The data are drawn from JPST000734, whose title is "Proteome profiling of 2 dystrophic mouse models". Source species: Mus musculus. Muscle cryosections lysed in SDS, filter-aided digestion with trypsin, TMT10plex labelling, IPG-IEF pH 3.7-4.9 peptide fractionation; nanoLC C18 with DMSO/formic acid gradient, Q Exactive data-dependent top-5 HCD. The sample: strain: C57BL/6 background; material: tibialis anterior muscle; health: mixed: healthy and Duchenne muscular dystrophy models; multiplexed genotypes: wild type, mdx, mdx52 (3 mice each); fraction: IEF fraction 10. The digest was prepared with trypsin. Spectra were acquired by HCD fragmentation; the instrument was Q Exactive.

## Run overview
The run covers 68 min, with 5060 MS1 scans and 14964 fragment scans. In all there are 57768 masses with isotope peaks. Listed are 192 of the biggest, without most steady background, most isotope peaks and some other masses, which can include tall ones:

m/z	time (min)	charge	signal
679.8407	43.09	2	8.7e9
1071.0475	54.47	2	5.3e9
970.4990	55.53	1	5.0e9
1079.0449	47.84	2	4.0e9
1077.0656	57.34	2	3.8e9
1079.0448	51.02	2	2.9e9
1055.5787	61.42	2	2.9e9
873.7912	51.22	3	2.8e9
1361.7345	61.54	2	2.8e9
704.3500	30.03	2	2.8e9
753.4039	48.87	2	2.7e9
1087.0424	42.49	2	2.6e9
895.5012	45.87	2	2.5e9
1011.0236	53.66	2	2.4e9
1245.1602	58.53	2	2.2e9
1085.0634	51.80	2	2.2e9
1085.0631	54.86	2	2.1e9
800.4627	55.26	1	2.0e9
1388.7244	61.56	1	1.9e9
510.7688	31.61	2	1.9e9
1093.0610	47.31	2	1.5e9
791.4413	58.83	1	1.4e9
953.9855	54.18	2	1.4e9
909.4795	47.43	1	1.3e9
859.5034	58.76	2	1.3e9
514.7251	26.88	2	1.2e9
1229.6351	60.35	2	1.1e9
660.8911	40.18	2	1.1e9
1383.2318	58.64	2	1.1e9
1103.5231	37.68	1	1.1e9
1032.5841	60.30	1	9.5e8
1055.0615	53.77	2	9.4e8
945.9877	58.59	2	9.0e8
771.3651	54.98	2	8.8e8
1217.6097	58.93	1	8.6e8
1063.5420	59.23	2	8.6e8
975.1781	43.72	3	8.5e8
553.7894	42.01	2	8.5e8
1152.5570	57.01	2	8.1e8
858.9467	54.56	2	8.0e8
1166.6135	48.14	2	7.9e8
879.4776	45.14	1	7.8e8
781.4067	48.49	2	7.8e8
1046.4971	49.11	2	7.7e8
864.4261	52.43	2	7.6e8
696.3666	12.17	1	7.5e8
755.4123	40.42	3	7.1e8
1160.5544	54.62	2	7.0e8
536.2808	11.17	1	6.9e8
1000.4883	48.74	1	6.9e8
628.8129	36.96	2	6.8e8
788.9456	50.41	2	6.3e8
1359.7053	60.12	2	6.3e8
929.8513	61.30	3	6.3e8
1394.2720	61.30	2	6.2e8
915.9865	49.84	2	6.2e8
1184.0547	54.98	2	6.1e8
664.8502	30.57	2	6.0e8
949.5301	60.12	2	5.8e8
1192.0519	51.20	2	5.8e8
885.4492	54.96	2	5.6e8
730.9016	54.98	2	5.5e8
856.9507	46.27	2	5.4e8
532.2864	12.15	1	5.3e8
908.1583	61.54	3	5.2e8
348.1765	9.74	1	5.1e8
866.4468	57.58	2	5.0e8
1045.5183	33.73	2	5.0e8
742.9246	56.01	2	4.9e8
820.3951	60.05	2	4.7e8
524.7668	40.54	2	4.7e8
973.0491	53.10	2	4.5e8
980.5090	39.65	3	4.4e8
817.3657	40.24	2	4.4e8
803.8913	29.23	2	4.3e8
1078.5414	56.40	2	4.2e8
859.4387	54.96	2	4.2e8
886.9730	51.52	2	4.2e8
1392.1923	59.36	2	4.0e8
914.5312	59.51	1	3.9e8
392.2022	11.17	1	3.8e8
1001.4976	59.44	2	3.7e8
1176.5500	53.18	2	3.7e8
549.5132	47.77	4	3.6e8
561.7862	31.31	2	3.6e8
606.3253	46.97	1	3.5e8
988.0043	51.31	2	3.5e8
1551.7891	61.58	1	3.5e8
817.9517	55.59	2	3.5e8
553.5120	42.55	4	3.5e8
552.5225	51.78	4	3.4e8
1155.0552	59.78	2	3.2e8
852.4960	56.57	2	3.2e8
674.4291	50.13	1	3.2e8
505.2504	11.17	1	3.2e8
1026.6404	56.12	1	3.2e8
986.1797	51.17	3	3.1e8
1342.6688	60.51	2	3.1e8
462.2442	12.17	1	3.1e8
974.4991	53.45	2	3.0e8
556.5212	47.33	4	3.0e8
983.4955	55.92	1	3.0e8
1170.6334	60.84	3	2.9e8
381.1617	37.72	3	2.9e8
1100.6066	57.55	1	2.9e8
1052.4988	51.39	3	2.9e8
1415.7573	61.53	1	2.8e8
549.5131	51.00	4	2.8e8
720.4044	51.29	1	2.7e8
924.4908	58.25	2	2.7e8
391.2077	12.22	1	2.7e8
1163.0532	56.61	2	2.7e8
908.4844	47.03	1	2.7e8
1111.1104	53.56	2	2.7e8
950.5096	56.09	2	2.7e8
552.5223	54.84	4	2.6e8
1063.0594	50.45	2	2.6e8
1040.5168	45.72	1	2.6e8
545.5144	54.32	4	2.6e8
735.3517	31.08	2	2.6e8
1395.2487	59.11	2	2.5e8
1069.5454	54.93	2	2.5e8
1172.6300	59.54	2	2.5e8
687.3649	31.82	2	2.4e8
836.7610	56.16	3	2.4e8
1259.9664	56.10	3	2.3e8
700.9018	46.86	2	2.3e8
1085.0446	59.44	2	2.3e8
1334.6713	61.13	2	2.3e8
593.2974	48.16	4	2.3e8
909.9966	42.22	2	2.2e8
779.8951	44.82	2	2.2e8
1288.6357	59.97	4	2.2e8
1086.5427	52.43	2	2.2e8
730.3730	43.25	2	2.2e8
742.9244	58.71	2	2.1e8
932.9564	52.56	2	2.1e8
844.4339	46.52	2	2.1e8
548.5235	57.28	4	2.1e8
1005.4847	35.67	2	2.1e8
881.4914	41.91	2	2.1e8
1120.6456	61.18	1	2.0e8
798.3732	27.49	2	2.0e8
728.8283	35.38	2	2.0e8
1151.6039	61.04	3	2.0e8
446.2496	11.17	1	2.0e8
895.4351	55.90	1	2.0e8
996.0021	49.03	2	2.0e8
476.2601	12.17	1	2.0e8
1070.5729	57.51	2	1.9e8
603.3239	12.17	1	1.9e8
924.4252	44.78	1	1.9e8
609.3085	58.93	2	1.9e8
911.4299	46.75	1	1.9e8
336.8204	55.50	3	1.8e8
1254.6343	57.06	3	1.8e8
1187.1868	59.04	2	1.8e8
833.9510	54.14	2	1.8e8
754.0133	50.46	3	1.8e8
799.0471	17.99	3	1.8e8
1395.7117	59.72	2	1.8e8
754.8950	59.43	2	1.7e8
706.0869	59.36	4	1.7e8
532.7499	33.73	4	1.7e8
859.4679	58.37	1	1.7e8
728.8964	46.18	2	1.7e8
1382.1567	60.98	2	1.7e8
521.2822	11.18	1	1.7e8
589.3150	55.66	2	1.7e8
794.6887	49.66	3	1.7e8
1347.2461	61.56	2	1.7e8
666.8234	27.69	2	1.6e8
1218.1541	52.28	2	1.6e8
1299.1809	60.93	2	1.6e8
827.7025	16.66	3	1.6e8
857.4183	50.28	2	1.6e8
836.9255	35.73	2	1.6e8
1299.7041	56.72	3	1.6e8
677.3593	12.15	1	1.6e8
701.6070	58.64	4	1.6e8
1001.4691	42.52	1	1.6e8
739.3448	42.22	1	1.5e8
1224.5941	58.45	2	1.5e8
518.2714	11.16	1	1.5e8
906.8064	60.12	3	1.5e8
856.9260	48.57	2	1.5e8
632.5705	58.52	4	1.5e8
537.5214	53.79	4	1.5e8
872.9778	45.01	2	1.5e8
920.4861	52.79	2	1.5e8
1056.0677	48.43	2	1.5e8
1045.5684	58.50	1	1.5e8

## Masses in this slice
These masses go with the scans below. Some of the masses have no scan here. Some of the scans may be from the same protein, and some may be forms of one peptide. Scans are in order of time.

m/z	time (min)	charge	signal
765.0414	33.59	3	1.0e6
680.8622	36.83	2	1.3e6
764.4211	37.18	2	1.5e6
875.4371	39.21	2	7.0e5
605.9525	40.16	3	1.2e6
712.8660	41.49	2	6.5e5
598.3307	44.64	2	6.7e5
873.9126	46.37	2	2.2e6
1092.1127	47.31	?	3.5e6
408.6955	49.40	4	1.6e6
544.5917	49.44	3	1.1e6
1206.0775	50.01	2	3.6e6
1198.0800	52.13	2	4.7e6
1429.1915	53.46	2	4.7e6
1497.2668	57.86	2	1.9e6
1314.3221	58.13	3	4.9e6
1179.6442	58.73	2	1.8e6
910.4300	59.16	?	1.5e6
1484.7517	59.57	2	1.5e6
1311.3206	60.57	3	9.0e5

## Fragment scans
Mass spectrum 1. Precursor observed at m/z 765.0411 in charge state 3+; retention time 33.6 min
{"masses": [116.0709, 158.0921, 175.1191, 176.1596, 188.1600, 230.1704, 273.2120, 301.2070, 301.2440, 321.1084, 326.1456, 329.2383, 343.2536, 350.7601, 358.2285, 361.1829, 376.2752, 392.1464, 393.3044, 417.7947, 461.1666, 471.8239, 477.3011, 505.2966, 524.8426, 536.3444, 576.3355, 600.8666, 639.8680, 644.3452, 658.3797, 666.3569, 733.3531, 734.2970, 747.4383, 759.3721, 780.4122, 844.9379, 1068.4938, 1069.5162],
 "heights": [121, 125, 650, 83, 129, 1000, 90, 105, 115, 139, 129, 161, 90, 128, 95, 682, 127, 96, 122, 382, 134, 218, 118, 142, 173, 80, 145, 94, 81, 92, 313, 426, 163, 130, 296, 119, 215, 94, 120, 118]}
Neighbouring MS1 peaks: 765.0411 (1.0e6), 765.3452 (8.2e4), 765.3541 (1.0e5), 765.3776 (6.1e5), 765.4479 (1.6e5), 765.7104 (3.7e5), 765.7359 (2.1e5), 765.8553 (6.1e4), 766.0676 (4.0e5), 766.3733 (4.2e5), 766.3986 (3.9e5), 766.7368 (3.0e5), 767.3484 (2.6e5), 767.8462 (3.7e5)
Peak annotations: y1 +R at 175.1191, y3 +GE at 361.1829, y6 +EED at 734.2970, b1 +[TMT6plex]-I at 343.2536, b2^2 +K[TMT6plex] at 350.7601, b4^2 +LE at 471.8239, b5^2 +E at 536.3444, b6^2 +E at 600.8666, b7^2 +D at 658.3797, b9^2 +ED at 780.4122, b10^2 +E at 844.9379, y1-NH3 at 158.0921, prec-NH3^3 at 759.3721, tag ion at 230.1704
Best match: [TMT6plex]-IK[TMT6plex]LEEEDEDEEDGER
Assignment confidence: 99%
Protein: Calpain-2 catalytic subunit (Capn2, O08529)

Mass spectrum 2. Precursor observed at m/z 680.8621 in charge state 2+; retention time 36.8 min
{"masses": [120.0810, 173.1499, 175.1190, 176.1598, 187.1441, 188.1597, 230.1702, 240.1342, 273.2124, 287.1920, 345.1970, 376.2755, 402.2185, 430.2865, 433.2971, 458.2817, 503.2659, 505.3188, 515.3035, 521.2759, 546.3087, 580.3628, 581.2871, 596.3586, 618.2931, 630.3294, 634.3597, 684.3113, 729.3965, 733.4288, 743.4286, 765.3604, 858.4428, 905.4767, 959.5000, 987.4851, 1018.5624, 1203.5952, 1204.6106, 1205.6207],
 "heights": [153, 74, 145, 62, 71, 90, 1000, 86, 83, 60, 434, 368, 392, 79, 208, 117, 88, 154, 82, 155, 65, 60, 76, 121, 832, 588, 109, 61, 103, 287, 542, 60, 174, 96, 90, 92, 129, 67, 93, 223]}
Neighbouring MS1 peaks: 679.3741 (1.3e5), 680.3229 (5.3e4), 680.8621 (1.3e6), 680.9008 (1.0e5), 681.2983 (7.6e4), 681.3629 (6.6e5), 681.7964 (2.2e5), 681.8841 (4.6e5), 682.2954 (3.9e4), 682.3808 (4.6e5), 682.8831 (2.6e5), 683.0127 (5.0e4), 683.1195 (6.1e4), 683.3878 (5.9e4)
Peak annotations: y1 +K[TMT6plex] at 376.2755, y2 +G at 433.2971, y3 +Y at 596.3586, y4 +F at 743.4286, y6 +TN[Deamidated] at 959.5000, b1 +[TMT6plex]-G at 287.1920, b2 +D at 402.2185, b3 +T at 503.2659, b4 +N[Deamidated] at 618.2931, b5 +F at 765.3604, Imm-F at 120.0810, tag ion at 230.1702
Best match: [TMT6plex]-GDTN[Deamidated]FYGK[TMT6plex]
Assignment confidence: 99%
Protein: Methylmalonate-semialdehyde/malonate-semialdehyde dehydrogenase [acylating], mitochondrial (Aldh6a1, Q9EQ20)

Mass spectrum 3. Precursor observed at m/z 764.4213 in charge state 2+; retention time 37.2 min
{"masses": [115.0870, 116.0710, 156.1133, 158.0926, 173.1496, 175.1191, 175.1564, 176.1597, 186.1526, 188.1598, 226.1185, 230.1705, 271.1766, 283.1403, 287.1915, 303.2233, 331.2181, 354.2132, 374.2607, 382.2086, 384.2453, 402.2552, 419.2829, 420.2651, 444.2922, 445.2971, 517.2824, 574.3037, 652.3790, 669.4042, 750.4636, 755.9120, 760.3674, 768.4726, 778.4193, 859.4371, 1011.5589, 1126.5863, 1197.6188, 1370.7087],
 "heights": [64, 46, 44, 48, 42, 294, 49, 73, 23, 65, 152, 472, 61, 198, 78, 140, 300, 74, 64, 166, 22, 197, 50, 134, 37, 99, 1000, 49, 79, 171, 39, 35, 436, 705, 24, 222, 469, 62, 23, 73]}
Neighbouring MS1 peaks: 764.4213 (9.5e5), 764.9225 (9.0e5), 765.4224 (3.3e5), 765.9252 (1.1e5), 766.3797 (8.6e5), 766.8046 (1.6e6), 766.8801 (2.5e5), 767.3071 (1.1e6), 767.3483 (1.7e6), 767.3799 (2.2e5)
Peak annotations: y1 +R at 175.1191, y4 +GVI at 444.2922, y6 +PQ at 669.4042, y7 +V at 768.4726, y10 +GAD at 1011.5589, y11 +N[Deamidated] at 1126.5863, y12 +A at 1197.6188, b1 +[TMT6plex]-T at 331.2181, b2 +A at 402.2552, b3 +N[Deamidated] at 517.2824, b4 +G at 574.3037, b6 +AD at 760.3674, b7 +V at 859.4371, y1-NH3 at 158.0926, y2-NH3 at 271.1766, y6-NH3 at 652.3790, b2-H2O at 384.2453, a1 at 303.2233, a2 at 374.2607, prec-NH3^2 at 755.9120, PQ internal at 226.1185, PQG internal at 283.1403, VPQG internal at 382.2086, tag ion at 230.1705
Best match: [TMT6plex]-TAN[Deamidated]GADVPQGVIR
Assignment confidence: 99%
Protein: Rho GTPase-activating protein 18 (Arhgap18, Q8K0Q5)

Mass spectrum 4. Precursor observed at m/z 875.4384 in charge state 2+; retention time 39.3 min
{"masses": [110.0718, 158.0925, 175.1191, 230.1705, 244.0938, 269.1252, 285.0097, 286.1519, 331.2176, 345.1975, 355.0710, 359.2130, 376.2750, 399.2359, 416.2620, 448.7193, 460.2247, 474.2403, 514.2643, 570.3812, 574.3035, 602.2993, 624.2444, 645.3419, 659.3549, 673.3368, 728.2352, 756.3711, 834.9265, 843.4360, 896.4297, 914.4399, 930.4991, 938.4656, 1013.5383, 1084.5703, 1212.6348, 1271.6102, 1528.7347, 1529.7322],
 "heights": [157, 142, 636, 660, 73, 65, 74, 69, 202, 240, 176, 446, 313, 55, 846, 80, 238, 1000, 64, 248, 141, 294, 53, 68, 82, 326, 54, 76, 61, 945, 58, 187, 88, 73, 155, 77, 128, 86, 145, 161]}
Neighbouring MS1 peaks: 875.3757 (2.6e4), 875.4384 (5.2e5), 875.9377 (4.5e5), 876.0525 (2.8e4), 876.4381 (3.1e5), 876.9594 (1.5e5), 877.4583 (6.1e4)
Peak annotations: y1 +R at 175.1191, y3 +LQ at 416.2620, y8 at 930.4991, b1 +[TMT6plex]-E at 359.2130, b2 +D at 474.2403, b3 +Q at 602.2993, b4 +A at 673.3368, y1-NH3 at 158.0925, y2-NH3 at 286.1519, y3-NH3 at 399.2359, y4-NH3 at 514.2643, y9-CH4SO at 1013.5383, y10-CH4SO at 1084.5703, y11-CH4SO at 1212.6348, b5-CH4SO at 756.3711, b7-CH4SO at 914.4399, a1 at 331.2176, a3 at 574.3035, a4 at 645.3419, prec-CH4SO^2 at 843.4360, DQ internal at 244.0938, tag ion at 230.1705
Best match: [TMT6plex]-EDQAM[Oxidation]SAIQDLQR
Assignment confidence: 99%
Protein: Myocilin (Myoc, O70624)

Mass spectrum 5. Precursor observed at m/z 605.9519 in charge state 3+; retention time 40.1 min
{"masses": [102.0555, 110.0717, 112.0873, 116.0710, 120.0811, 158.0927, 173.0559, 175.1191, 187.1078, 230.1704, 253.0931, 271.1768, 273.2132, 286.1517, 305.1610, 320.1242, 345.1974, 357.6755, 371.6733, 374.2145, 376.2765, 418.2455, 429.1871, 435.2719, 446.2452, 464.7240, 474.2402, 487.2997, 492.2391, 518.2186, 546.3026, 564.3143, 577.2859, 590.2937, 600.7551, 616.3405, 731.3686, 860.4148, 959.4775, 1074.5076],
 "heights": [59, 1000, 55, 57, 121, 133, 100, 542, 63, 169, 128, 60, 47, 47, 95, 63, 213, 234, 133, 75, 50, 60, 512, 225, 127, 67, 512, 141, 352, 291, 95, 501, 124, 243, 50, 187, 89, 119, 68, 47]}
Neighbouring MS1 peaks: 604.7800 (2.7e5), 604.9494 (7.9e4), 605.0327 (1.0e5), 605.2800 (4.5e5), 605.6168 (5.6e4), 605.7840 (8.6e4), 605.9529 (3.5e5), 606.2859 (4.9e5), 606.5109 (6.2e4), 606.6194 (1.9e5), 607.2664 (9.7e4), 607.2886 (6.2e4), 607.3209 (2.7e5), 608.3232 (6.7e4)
Peak annotations: y1 +R at 175.1191, y3 +AQ at 374.2145, y4 +L at 487.2997, y5 +E at 616.3405, y6 +D at 731.3686, y7 +E at 860.4148, y8 +V at 959.4775, y9 +D at 1074.5076, b1 +[TMT6plex]-D at 345.1974, b2 +E at 474.2402, b4^2 +MH at 371.6733, b5^2 +D at 429.1871, b8^2 +VED at 600.7551, y1-NH3 at 158.0927, y2-NH3 at 286.1517, y6-NH3^2 at 357.6755, a2 at 446.2452, a3 at 577.2859, HD internal at 253.0931, Imm-E at 102.0555, Imm-H at 110.0717, Imm-R-NH3 at 112.0873, tag ion at 230.1704
Best match: [TMT6plex]-DEMHDVEDELAQR
Assignment confidence: 99%
Protein: Gamma-adducin (Add3, Q9QYB5)

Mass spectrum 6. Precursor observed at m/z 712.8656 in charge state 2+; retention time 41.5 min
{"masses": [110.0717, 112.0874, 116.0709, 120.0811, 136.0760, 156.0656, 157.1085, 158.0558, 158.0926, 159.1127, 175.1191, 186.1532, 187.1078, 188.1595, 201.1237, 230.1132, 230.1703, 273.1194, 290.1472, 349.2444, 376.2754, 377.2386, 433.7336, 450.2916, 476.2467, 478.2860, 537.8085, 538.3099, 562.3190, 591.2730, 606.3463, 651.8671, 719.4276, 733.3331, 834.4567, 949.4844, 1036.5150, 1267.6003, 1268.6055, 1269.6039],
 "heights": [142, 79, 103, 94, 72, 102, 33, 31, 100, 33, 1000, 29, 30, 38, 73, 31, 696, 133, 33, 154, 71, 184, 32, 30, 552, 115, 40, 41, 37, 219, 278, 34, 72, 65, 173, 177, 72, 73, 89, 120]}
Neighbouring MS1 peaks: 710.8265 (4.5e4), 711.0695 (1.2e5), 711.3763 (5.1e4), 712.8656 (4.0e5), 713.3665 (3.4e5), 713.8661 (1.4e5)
Peak annotations: y1 +R at 175.1191, y2 +D at 290.1472, y4 +SV at 476.2467, y5 +D at 591.2730, b1 +[TMT6plex]-F at 377.2386, b2 +T at 478.2860, b3 +Q at 606.3463, b4 +L at 719.4276, b5 +D at 834.4567, b6 +D at 949.4844, b7 +S at 1036.5150, y1-H2O at 157.1085, y1-NH3 at 158.0926, y2-NH3 at 273.1194, a1 at 349.2444, a2 at 450.2916, SV-CO internal at 159.1127, SV internal at 187.1078, TQ internal at 230.1132, Imm-R-NH3 at 112.0874, Imm-F at 120.0811, tag ion at 230.1703
Best match: [TMT6plex]-FTQLDDSVDR
Assignment confidence: 99%
Protein: Nitric oxide synthase-interacting protein (Nosip, Q9D6T0)

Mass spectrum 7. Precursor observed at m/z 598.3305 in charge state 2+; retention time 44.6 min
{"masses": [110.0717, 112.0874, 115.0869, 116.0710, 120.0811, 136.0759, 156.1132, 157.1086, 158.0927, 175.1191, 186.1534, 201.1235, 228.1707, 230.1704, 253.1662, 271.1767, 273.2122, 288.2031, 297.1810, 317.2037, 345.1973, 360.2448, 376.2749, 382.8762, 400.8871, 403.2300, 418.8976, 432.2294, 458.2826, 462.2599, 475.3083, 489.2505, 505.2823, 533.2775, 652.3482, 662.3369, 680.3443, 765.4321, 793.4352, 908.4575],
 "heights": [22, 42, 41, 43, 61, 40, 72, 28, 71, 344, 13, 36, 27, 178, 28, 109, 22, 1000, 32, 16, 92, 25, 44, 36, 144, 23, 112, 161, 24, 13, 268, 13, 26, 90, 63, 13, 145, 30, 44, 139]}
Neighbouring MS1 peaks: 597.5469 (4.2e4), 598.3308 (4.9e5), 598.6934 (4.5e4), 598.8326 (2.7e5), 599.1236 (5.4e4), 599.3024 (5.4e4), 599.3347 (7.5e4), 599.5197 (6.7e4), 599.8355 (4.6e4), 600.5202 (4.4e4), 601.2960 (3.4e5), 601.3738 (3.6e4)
Peak annotations: y1 +R at 175.1191, y2 +L at 288.2031, y3 +N[Deamidated] at 403.2300, b1 +[TMT6plex]-S at 317.2037, b2 +D at 432.2294, b3 +T at 533.2775, b4 +F at 680.3443, b5 +I at 793.4352, b6 +N[Deamidated] at 908.4575, y1-H2O at 157.1086, y1-NH3 at 158.0927, y2-NH3 at 271.1767, b4-H2O at 662.3369, a3 at 505.2823, a4 at 652.3482, a5 at 765.4321, Imm-R-NH3 at 112.0874, Imm-F at 120.0811, tag ion at 230.1704
Best match: [TMT6plex]-SDTFIN[Deamidated]LR
Assignment confidence: 99%
Protein: Calpain-2 catalytic subunit (Capn2, O08529)

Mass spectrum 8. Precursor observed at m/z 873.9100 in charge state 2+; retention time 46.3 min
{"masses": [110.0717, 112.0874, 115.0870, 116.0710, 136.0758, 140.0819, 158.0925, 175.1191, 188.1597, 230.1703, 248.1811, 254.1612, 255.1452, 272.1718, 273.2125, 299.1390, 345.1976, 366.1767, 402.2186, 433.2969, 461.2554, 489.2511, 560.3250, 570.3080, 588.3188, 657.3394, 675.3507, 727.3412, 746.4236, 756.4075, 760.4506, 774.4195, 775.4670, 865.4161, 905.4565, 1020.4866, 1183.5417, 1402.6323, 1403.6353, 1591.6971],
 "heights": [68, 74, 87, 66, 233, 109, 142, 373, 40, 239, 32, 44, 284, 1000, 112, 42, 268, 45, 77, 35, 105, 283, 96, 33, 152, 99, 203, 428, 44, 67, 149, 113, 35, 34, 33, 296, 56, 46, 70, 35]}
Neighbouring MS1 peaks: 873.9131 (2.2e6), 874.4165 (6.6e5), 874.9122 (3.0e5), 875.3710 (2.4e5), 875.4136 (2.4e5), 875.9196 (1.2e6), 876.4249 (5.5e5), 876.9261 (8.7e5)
Peak annotations: y1 +R at 175.1191, y2 +P at 272.1718, y5 +YYE at 727.3412, y12 at 1402.6323, b1 +[TMT6plex]-D at 345.1976, b2 +G at 402.2186, b3 +S at 489.2511, b4 +V at 588.3188, b5 +S at 675.3507, b6 +V at 774.4195, b7 +M at 905.4565, b8 +D at 1020.4866, b9 +Y at 1183.5417, y1-NH3 at 158.0925, y2-H2O at 254.1612, y2-NH3 at 255.1452, b4-H2O at 570.3080, b5-H2O at 657.3394, b6-H2O at 756.4075, a3 at 461.2554, a4 at 560.3250, a6 at 746.4236, Imm-R-NH3 at 112.0874, Imm-Y at 136.0758, tag ion at 230.1703, y12 M+1 at 1403.6353
Best match: [TMT6plex]-DGSVSVMDYYEPR
Assignment confidence: 90%
Protein: CD109 antigen (Cd109, Q8R422)

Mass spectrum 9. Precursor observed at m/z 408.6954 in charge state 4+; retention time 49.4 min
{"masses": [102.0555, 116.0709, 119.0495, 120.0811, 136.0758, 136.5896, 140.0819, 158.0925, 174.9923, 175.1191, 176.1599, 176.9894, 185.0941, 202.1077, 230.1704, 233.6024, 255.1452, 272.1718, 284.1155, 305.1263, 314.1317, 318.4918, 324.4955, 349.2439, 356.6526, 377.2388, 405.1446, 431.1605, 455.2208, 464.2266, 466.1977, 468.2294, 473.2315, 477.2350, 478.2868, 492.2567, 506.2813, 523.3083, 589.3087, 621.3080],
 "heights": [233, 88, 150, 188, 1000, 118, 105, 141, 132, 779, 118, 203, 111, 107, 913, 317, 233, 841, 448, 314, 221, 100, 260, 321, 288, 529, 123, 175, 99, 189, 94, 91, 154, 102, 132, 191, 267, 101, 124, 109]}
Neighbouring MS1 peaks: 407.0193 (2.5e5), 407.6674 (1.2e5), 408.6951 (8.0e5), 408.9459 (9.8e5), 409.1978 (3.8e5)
Peak annotations: y1 +R at 175.1191, y2 +P at 272.1718, y2^2 at 136.5896, y4 +GY at 492.2567, y5 +P at 589.3087, b1 +[TMT6plex]-F at 377.2388, b2 +E at 506.2813, b3 +D at 621.3080, y1-NH3 at 158.0925, y2-NH3 at 255.1452, a1 at 349.2439, a2 at 478.2868, Imm-E at 102.0555, Imm-F at 120.0811, Imm-Y at 136.0758, tag ion at 230.1704
Best match: [TMT6plex]-FEDGVLDPGYPR and a calcium ion in place of two protons (+37.947 Da), position not fixed by the fragments
Assignment confidence: 90%
Protein: Vitronectin (Vtn, P29788)

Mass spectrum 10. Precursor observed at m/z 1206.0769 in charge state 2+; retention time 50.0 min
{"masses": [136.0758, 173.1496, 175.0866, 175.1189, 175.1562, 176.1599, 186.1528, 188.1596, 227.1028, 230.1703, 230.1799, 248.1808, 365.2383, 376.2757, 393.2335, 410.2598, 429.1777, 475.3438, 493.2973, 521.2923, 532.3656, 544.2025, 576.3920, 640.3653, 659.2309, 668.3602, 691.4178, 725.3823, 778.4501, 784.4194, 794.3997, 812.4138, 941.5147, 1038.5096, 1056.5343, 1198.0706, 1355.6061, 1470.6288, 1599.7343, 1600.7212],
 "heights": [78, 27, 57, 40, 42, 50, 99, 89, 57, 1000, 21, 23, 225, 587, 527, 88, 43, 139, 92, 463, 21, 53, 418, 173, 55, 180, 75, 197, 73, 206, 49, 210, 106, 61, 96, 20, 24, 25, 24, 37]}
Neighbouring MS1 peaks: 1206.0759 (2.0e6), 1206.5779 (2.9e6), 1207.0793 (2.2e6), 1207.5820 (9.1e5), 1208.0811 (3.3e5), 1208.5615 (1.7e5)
Peak annotations: y1 +K[TMT6plex] at 376.2757, y2 +V at 475.3438, y3 +T at 576.3920, y4 +D at 691.4178, y5 +S at 778.4501, y6 +Y at 941.5147, y7 +D at 1056.5343, y11 at 1599.7343, b1 +[TMT6plex]-Y at 393.2335, b2 +Q at 521.2923, b3 +F at 668.3602, b4 +G at 725.3823, b5 +S at 812.4138, b7 +PE at 1038.5096, b9 +W[Oxidation]D at 1355.6061, b10 +D at 1470.6288, b5-H2O at 794.3997, a1 at 365.2383, a2 at 493.2973, a3 at 640.3653, a5 at 784.4194, PE internal at 227.1028, PEW[Oxidation] internal at 429.1777, PEW[Oxidation]D internal at 544.2025, PEW[Oxidation]DD internal at 659.2309, Imm-Y at 136.0758, tag ion at 230.1703
Best match: [TMT6plex]-YQFGSPEW[Oxidation]DDYSDTVK[TMT6plex]
Assignment confidence: 70%
Next best: something else, probability 30%
Protein: Phosphorylase b kinase gamma catalytic chain, skeletal muscle/heart isoform (Phkg1, P07934), if the peptide is right

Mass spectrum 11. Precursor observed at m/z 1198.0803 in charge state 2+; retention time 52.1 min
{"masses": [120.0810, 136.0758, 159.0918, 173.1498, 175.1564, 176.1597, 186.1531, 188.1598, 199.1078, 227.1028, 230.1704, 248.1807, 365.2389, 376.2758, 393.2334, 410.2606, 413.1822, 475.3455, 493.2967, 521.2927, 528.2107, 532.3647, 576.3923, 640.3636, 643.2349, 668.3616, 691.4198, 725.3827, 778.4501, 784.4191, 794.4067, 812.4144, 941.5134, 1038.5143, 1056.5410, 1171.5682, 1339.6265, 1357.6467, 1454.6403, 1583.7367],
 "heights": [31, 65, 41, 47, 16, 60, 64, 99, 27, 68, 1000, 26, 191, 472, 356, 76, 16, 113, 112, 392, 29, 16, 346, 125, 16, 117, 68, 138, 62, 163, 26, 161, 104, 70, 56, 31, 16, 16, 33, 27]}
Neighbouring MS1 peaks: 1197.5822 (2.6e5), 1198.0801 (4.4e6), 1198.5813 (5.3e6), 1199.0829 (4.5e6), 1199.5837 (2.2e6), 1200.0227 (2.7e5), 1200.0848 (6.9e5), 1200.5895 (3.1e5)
Peak annotations: y1 +K[TMT6plex] at 376.2758, y2 +V at 475.3455, y3 +T at 576.3923, y4 +D at 691.4198, y5 +S at 778.4501, y6 +Y at 941.5134, y7 +D at 1056.5410, y8 +D at 1171.5682, y9 +W at 1357.6467, y11 +PE at 1583.7367, b1 +[TMT6plex]-Y at 393.2334, b2 +Q at 521.2927, b3 +F at 668.3616, b4 +G at 725.3827, b5 +S at 812.4144, b7 +PE at 1038.5143, b9 +WD at 1339.6265, b10 +D at 1454.6403, b5-H2O at 794.4067, a1 at 365.2389, a2 at 493.2967, a3 at 640.3636, a5 at 784.4191, PE-CO internal at 199.1078, PE internal at 227.1028, PEW internal at 413.1822, PEWD internal at 528.2107, PEWDD internal at 643.2349, Imm-F at 120.0810, Imm-Y at 136.0758, Imm-W at 159.0918, tag ion at 230.1704
Best match: [TMT6plex]-YQFGSPEWDDYSDTVK[TMT6plex]
Assignment confidence: 99%
Protein: Phosphorylase b kinase gamma catalytic chain, skeletal muscle/heart isoform (Phkg1, P07934)

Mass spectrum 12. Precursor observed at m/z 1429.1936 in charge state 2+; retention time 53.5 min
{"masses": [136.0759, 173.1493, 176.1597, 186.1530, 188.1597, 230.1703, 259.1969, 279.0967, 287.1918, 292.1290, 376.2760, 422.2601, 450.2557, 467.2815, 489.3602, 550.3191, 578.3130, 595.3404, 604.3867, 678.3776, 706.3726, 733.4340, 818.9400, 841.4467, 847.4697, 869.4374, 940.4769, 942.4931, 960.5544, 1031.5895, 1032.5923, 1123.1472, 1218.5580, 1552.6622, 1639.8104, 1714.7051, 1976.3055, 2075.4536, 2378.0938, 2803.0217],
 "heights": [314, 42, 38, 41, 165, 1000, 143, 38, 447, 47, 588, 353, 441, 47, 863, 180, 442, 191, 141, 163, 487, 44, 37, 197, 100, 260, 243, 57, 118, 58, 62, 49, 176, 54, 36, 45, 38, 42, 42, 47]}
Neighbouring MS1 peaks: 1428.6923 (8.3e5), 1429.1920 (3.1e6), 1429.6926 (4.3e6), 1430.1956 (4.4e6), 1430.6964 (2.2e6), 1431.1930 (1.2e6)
Peak annotations: y1 +K[TMT6plex] at 376.2760, y2 +L at 489.3602, y3 +D at 604.3867, y4 +E at 733.4340, y5 +N at 847.4697, y6 +L at 960.5544, y7 +A at 1031.5895, y12 at 1639.8104, b1 +[TMT6plex]-G at 287.1918, b2 +Y at 450.2557, b3 +Q at 578.3130, b4 +Q at 706.3726, b5 +Y at 869.4374, b6 +A at 940.4769, b8 +YD at 1218.5580, a1 at 259.1969, a2 at 422.2601, a3 at 550.3191, a4 at 678.3776, a5 at 841.4467, YD internal at 279.0967, YQ internal at 292.1290, Imm-Y at 136.0759, tag ion at 230.1703, y7 M+1 at 1032.5923
Best match: [TMT6plex]-GYQQYAYDGC[Carbamidomethyl]DYIALNEDLK[TMT6plex]
Assignment confidence: 99%
Protein: H-2 class I histocompatibility antigen, K-B alpha chain (H2-K1, P01901)

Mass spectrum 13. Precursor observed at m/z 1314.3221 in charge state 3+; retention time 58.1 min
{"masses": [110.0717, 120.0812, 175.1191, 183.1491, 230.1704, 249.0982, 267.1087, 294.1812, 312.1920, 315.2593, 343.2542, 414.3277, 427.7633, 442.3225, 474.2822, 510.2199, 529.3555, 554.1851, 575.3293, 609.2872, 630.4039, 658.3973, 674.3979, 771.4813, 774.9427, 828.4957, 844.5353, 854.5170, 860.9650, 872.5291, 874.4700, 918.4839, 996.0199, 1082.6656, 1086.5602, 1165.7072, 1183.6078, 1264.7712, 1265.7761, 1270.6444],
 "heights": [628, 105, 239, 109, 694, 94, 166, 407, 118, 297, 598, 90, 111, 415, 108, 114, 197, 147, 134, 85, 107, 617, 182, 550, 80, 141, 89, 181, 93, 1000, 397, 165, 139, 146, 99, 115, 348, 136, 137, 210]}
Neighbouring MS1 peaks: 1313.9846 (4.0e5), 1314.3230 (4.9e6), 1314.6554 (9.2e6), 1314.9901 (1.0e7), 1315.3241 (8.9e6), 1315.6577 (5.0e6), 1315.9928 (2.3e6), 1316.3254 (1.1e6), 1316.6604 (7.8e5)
Peak annotations: y1 +R at 175.1191, y3 +WL at 474.2822, y4 +T at 575.3293, y5 +V at 674.3979, y7 +AE at 874.4700, y9 +PD at 1086.5602, y10 +P at 1183.6078, y11 +S at 1270.6444, b1 +[TMT6plex]-L at 343.2542, b2 +V at 442.3225, b3 +S at 529.3555, b4 +E at 658.3973, b5 +L at 771.4813, b6 +T at 872.5291, b8 +PL at 1082.6656, b12^2 at 774.9427, b14^2 +GD at 860.9650, b15^2 +D at 918.4839, b6-H2O at 854.5170, b9-H2O at 1165.7072, b10-H2O at 1264.7712, a1 at 315.2593, a2 at 414.3277, a4 at 630.4039, a6 at 844.5353, HE-H2O internal at 249.0982, HE internal at 267.1087, LTP-H2O internal at 294.1812, LTP internal at 312.1920, PPDAE internal at 510.2199, PPDAEV internal at 609.2872, Imm-H at 110.0717, Imm-F at 120.0812, tag ion at 230.1704, b10-H2O M+1 at 1265.7761
Best match: [TMT6plex]-LVSELTPLTVHEGDDATFQC[Carbamidomethyl]EVSPPDAEVTWLR
Assignment confidence: 99%
Protein: Obscurin-like protein 1 (Obsl1, D3YYU8)

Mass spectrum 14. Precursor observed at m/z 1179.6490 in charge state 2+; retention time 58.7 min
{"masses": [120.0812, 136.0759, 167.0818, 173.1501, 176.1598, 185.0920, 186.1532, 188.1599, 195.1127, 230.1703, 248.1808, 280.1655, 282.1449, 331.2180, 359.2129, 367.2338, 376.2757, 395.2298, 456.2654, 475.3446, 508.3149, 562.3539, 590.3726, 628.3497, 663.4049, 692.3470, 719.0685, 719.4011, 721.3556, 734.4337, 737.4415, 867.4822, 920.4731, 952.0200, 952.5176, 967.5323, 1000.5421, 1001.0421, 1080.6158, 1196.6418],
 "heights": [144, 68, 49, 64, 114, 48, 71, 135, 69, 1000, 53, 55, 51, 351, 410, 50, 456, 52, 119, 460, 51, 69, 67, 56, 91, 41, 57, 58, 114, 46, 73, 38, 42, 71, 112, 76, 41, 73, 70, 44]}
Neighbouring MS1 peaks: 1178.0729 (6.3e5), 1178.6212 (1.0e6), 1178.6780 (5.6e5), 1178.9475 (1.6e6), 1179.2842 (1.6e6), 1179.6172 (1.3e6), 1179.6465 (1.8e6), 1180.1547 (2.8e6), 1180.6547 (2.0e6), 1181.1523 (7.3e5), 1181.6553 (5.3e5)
Peak annotations: y1 +K[TMT6plex] at 376.2757, y2 +V at 475.3446, y3 +D at 590.3726, y4 +F at 737.4415, y6 +TE at 967.5323, y7 +L at 1080.6158, y15^2 at 952.0200, y16^2 +P at 1000.5421, b1 +[TMT6plex]-E at 359.2129, b2 +P at 456.2654, a1 at 331.2180, PS-H2O internal at 167.0818, PS internal at 185.0920, PP internal at 195.1127, PPS internal at 282.1449, PPSL internal at 395.2298, PPSLL internal at 508.3149, Imm-F at 120.0812, tag ion at 230.1703, y15^2 M+1 at 952.5176, y16^2 M+1 at 1001.0421
Best match: [TMT6plex]-EPPPSLLEADLTEFDVK[TMT6plex]
Assignment confidence: 99%
Protein: Patatin-like phospholipase domain-containing protein 7 (Pnpla7, A2AJ88)

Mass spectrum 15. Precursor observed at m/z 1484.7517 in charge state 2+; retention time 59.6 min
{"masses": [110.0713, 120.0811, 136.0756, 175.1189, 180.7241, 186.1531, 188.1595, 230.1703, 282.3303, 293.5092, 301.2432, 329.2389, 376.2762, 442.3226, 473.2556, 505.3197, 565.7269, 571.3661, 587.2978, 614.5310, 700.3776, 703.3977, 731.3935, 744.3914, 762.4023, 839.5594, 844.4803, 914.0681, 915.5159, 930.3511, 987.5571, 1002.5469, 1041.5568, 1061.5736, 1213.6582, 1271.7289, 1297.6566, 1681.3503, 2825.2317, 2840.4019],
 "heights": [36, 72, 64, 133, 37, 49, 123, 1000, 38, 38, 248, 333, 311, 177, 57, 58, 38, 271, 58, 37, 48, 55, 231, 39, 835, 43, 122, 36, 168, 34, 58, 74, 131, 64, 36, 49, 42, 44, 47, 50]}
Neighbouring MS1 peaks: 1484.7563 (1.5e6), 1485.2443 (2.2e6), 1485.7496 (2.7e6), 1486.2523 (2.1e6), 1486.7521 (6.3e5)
Peak annotations: y1 +K[TMT6plex] at 376.2762, y2 +E at 505.3197, y4 +PC[Carbamidomethyl] at 762.4023, b1 +[TMT6plex]-V at 329.2389, b2 +L at 442.3226, b3 +E at 571.3661, b4 +C[Carbamidomethyl] at 731.3935, b5 +L at 844.4803, b6 +A at 915.5159, b7 +S at 1002.5469, b10 +GIV at 1271.7289, y4-H2O at 744.3914, b8-H2O at 1041.5568, a1 at 301.2432, a4 at 703.3977, Imm-Y at 136.0756, tag ion at 230.1703
Best match: [TMT6plex]-VLEC[Carbamidomethyl]LASGIVMPDGSGIYDPC[Carbamidomethyl]EK[TMT6plex]
Assignment confidence: 99%
Protein: Interleukin enhancer-binding factor 3 (Ilf3, Q9Z1X4)

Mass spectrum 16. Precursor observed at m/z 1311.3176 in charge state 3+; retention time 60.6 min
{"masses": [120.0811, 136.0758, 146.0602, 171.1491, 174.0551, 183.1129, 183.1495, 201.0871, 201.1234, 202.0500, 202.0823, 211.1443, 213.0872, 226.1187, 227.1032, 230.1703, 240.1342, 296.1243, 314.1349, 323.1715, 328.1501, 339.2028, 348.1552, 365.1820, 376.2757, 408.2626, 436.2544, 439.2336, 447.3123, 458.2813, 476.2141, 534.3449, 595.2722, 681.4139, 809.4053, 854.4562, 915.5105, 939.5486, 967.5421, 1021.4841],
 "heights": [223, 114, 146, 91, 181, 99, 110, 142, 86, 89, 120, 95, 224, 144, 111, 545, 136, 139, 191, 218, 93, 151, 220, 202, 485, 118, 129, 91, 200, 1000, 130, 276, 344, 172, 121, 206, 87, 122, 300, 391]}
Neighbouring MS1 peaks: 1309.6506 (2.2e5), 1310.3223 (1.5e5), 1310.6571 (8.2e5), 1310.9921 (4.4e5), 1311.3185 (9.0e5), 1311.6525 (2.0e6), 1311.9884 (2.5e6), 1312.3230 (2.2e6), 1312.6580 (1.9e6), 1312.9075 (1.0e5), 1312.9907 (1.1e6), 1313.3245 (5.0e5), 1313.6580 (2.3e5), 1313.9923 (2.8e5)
Peak annotations: y1 +K[TMT6plex] at 376.2757, y2 +A at 447.3123, y3 +S at 534.3449, y4 +F at 681.4139, y6 +SF at 915.5105, b1 +[TMT6plex]-K[Succinyl] at 458.2813, b5 at 854.4562, b6 +I at 967.5421, a6 at 939.5486, PPQ internal at 323.1715, PQI internal at 339.2028, LPPQ internal at 436.2544, Imm-F at 120.0811, Imm-Y at 136.0758, tag ion at 230.1703
Best match: [TMT6plex]-K[Succinyl]PQNGIPLPPQIFNEEQYC[Carbamidomethyl]GDFDSFFSAK[TMT6plex]
Assignment confidence: 40%
Next best: something else, probability 60%
Protein: SH3 domain-binding glutamic acid-rich protein (Sh3bgr, Q9WUZ7), if the peptide is right

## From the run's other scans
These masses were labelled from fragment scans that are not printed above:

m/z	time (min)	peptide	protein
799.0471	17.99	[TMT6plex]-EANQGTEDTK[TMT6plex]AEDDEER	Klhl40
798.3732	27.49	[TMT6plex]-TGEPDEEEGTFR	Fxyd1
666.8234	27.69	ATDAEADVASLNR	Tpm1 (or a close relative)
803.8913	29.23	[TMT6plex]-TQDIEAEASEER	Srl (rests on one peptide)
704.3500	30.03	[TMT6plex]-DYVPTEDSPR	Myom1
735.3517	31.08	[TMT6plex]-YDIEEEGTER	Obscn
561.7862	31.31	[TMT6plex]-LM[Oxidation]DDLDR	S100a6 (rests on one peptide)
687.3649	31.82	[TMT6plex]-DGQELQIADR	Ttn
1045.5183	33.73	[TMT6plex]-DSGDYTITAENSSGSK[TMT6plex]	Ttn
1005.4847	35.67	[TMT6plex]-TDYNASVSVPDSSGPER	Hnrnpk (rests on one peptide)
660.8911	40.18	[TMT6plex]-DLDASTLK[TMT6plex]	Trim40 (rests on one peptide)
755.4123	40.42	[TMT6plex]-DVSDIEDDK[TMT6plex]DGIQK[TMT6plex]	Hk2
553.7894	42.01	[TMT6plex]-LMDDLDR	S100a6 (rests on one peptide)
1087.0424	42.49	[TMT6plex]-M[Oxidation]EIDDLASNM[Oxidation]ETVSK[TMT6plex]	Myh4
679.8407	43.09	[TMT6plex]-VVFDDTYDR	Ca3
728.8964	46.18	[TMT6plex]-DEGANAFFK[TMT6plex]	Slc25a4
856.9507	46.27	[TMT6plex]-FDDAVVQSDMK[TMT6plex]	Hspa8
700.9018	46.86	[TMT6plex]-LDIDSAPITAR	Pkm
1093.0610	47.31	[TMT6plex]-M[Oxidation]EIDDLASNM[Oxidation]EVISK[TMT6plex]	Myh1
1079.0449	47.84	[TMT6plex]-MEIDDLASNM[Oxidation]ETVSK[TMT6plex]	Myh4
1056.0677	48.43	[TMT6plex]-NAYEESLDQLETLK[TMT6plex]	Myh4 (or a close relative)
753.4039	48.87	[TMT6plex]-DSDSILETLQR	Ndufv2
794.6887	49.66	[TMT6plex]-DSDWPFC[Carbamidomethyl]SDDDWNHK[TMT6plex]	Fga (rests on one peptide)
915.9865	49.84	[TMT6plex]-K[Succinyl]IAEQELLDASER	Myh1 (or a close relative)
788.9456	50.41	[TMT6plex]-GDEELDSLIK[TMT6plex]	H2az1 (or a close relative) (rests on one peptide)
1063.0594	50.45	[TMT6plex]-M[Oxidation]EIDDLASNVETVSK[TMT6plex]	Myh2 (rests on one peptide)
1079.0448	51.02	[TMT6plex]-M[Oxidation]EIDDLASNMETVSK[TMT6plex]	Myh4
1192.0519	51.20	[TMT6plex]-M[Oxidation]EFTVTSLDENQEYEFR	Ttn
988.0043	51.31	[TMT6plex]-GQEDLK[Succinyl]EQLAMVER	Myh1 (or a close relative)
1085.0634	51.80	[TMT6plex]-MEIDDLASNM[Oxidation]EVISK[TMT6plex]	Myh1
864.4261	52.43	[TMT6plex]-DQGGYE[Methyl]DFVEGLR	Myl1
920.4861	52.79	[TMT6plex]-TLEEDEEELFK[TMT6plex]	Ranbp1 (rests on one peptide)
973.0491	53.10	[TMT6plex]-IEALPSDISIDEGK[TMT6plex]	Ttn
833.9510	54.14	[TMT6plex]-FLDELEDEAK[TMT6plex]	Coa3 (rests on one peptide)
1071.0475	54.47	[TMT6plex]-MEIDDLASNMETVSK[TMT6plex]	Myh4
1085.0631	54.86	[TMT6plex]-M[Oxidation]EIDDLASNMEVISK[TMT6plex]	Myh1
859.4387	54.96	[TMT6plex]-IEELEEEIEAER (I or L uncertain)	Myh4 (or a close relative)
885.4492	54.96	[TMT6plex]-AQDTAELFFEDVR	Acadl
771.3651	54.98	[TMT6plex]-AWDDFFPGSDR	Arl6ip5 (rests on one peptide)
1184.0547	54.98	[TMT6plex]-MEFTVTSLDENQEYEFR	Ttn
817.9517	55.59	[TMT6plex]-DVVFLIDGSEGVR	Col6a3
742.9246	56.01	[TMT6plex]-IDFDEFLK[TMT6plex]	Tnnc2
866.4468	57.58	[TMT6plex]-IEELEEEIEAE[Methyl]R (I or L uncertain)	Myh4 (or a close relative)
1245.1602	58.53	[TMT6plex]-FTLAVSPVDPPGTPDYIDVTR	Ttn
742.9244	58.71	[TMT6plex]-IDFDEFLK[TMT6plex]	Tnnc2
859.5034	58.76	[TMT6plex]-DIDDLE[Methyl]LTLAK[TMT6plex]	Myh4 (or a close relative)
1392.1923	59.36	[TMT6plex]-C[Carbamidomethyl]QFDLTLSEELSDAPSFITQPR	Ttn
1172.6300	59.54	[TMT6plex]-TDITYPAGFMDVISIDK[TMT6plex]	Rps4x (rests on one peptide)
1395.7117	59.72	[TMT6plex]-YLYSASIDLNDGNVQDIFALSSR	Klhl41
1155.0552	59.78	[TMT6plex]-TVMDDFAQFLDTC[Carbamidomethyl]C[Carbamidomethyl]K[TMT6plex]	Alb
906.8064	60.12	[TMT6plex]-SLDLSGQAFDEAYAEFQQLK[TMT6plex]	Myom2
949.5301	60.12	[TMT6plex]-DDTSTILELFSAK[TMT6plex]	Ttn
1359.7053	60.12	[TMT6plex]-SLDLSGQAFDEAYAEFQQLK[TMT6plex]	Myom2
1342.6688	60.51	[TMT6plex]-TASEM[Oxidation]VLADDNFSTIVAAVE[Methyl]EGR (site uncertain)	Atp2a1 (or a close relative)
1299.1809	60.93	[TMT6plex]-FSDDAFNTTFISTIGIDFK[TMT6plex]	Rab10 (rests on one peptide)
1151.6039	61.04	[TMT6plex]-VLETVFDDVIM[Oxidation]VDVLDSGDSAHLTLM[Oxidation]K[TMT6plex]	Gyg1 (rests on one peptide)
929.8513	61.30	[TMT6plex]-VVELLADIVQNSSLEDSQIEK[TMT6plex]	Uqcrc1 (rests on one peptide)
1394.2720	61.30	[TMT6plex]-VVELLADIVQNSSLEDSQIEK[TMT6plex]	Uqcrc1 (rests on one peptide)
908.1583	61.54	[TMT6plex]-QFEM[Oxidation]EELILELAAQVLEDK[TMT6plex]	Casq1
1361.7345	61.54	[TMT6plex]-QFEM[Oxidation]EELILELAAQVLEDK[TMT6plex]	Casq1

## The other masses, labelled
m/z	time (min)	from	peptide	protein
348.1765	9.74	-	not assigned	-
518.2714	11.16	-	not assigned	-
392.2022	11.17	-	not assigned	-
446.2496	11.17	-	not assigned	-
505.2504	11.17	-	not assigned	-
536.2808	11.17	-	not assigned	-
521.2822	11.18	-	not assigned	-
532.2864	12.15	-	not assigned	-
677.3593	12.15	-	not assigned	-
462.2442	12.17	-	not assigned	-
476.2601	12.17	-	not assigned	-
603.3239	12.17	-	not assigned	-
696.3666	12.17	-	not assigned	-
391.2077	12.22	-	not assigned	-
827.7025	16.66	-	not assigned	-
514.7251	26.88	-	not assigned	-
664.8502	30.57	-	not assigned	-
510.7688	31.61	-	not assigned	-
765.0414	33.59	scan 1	[TMT6plex]-IK[TMT6plex]LEEEDEDEEDGER	Capn2
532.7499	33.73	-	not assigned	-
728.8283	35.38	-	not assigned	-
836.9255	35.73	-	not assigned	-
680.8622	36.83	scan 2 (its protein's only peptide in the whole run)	[TMT6plex]-GDTN[Deamidated]FYGK[TMT6plex]	Aldh6a1 (rests on one peptide)
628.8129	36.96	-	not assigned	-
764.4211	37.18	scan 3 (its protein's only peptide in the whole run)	[TMT6plex]-TAN[Deamidated]GADVPQGVIR	Arhgap18 (rests on one peptide)
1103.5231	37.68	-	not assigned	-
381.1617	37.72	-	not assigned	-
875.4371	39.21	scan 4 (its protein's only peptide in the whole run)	[TMT6plex]-EDQAM[Oxidation]SAIQDLQR	Myoc (rests on one peptide)
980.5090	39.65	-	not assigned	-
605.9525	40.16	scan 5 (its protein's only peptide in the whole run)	[TMT6plex]-DEMHDVEDELAQR	Add3 (rests on one peptide)
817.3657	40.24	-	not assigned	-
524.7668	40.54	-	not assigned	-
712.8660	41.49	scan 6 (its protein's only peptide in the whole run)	[TMT6plex]-FTQLDDSVDR	Nosip (rests on one peptide)
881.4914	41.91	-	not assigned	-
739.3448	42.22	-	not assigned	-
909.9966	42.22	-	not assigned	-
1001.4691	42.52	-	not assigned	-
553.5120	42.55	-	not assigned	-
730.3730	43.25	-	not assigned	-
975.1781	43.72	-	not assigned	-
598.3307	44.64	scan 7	[TMT6plex]-SDTFIN[Deamidated]LR	Capn2
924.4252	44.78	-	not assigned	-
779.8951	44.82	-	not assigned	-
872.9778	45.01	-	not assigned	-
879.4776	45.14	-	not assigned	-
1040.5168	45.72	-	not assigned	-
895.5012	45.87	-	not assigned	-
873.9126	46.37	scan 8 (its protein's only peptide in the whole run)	[TMT6plex]-DGSVSVMDYYEPR	Cd109 (rests on one peptide)
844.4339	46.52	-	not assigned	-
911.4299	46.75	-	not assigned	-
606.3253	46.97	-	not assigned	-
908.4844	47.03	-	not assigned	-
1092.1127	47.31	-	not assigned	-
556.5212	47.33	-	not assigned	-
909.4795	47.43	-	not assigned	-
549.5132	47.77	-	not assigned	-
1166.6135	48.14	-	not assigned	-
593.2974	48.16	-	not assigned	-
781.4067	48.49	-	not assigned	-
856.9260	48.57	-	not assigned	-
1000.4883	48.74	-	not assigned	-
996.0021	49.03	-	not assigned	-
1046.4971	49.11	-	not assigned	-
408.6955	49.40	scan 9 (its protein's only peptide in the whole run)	[TMT6plex]-FEDGVLDPGYPR + a calcium ion in place of two protons (+37.947 Da) (site open)	Vtn (rests on one peptide)
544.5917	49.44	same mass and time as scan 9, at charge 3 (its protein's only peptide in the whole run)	[TMT6plex]-FEDGVLDPGYPR + a calcium ion in place of two protons (+37.947 Da) (site open)	Vtn (rests on one peptide)
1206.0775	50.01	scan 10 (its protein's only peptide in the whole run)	[TMT6plex]-YQFGSPEW[Oxidation]DDYSDTVK[TMT6plex] (uncertain)	Phkg1, if the peptide is right (rests on one peptide)
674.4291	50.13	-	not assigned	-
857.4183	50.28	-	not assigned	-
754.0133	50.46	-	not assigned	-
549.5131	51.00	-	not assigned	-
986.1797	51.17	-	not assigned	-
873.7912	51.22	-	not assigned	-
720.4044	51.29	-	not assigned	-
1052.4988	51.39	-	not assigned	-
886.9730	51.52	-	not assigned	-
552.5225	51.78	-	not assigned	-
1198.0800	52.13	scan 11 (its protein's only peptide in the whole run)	[TMT6plex]-YQFGSPEWDDYSDTVK[TMT6plex]	Phkg1 (rests on one peptide)
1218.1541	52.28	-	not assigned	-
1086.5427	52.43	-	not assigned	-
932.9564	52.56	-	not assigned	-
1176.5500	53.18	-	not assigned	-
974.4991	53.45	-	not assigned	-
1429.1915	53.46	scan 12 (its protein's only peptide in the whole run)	[TMT6plex]-GYQQYAYDGC[Carbamidomethyl]DYIALNEDLK[TMT6plex]	H2-K1 (rests on one peptide)
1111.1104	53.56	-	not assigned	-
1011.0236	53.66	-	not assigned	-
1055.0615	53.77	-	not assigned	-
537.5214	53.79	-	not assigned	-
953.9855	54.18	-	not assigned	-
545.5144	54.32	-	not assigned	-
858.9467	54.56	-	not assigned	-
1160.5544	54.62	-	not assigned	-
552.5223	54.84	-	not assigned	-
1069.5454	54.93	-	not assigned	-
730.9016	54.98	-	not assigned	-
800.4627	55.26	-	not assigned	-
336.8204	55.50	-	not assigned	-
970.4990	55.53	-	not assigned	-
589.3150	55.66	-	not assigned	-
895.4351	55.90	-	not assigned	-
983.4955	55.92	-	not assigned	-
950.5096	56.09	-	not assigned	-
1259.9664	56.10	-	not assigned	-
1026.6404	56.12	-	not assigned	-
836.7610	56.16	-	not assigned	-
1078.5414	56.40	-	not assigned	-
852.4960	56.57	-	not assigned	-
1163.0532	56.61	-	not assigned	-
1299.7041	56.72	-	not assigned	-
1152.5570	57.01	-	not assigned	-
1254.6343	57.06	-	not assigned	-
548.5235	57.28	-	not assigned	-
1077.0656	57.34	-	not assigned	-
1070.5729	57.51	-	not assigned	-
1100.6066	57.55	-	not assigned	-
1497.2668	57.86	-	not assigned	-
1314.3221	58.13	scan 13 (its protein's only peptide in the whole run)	[TMT6plex]-LVSELTPLTVHEGDDATFQC[Carbamidomethyl]EVSPPDAEVTWLR	Obsl1 (rests on one peptide)
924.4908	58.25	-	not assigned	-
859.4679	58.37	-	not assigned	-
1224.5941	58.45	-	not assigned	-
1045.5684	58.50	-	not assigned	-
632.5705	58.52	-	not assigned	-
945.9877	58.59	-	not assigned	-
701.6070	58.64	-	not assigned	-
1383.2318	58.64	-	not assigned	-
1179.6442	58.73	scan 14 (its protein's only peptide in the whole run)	[TMT6plex]-EPPPSLLEADLTEFDVK[TMT6plex]	Pnpla7 (rests on one peptide)
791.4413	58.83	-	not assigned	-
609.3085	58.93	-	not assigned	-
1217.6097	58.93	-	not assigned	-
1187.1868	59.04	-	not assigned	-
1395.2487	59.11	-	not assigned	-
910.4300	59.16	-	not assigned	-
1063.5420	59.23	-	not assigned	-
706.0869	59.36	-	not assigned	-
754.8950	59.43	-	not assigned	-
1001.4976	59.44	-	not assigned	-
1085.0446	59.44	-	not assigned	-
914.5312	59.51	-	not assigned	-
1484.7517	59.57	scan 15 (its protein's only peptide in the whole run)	[TMT6plex]-VLEC[Carbamidomethyl]LASGIVMPDGSGIYDPC[Carbamidomethyl]EK[TMT6plex]	Ilf3 (rests on one peptide)
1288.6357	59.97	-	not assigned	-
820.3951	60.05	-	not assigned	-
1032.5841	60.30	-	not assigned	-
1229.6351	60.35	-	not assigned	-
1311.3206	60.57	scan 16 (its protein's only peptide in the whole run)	[TMT6plex]-K[Succinyl]PQNGIPLPPQIFNEEQYC[Carbamidomethyl]GDFDSFFSAK[TMT6plex] (only a guess)	Sh3bgr, if the peptide is right (rests on one peptide)
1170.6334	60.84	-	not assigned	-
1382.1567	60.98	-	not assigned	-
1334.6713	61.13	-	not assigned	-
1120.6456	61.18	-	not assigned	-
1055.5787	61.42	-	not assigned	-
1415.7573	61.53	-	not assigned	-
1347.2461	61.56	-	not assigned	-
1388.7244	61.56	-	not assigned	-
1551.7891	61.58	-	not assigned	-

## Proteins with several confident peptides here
- Scans 1 and 7: 2 peptides of Calpain-2 catalytic subunit (Capn2, O08529). These scans cover residues 389-403 and 462-469 of its 700 residues.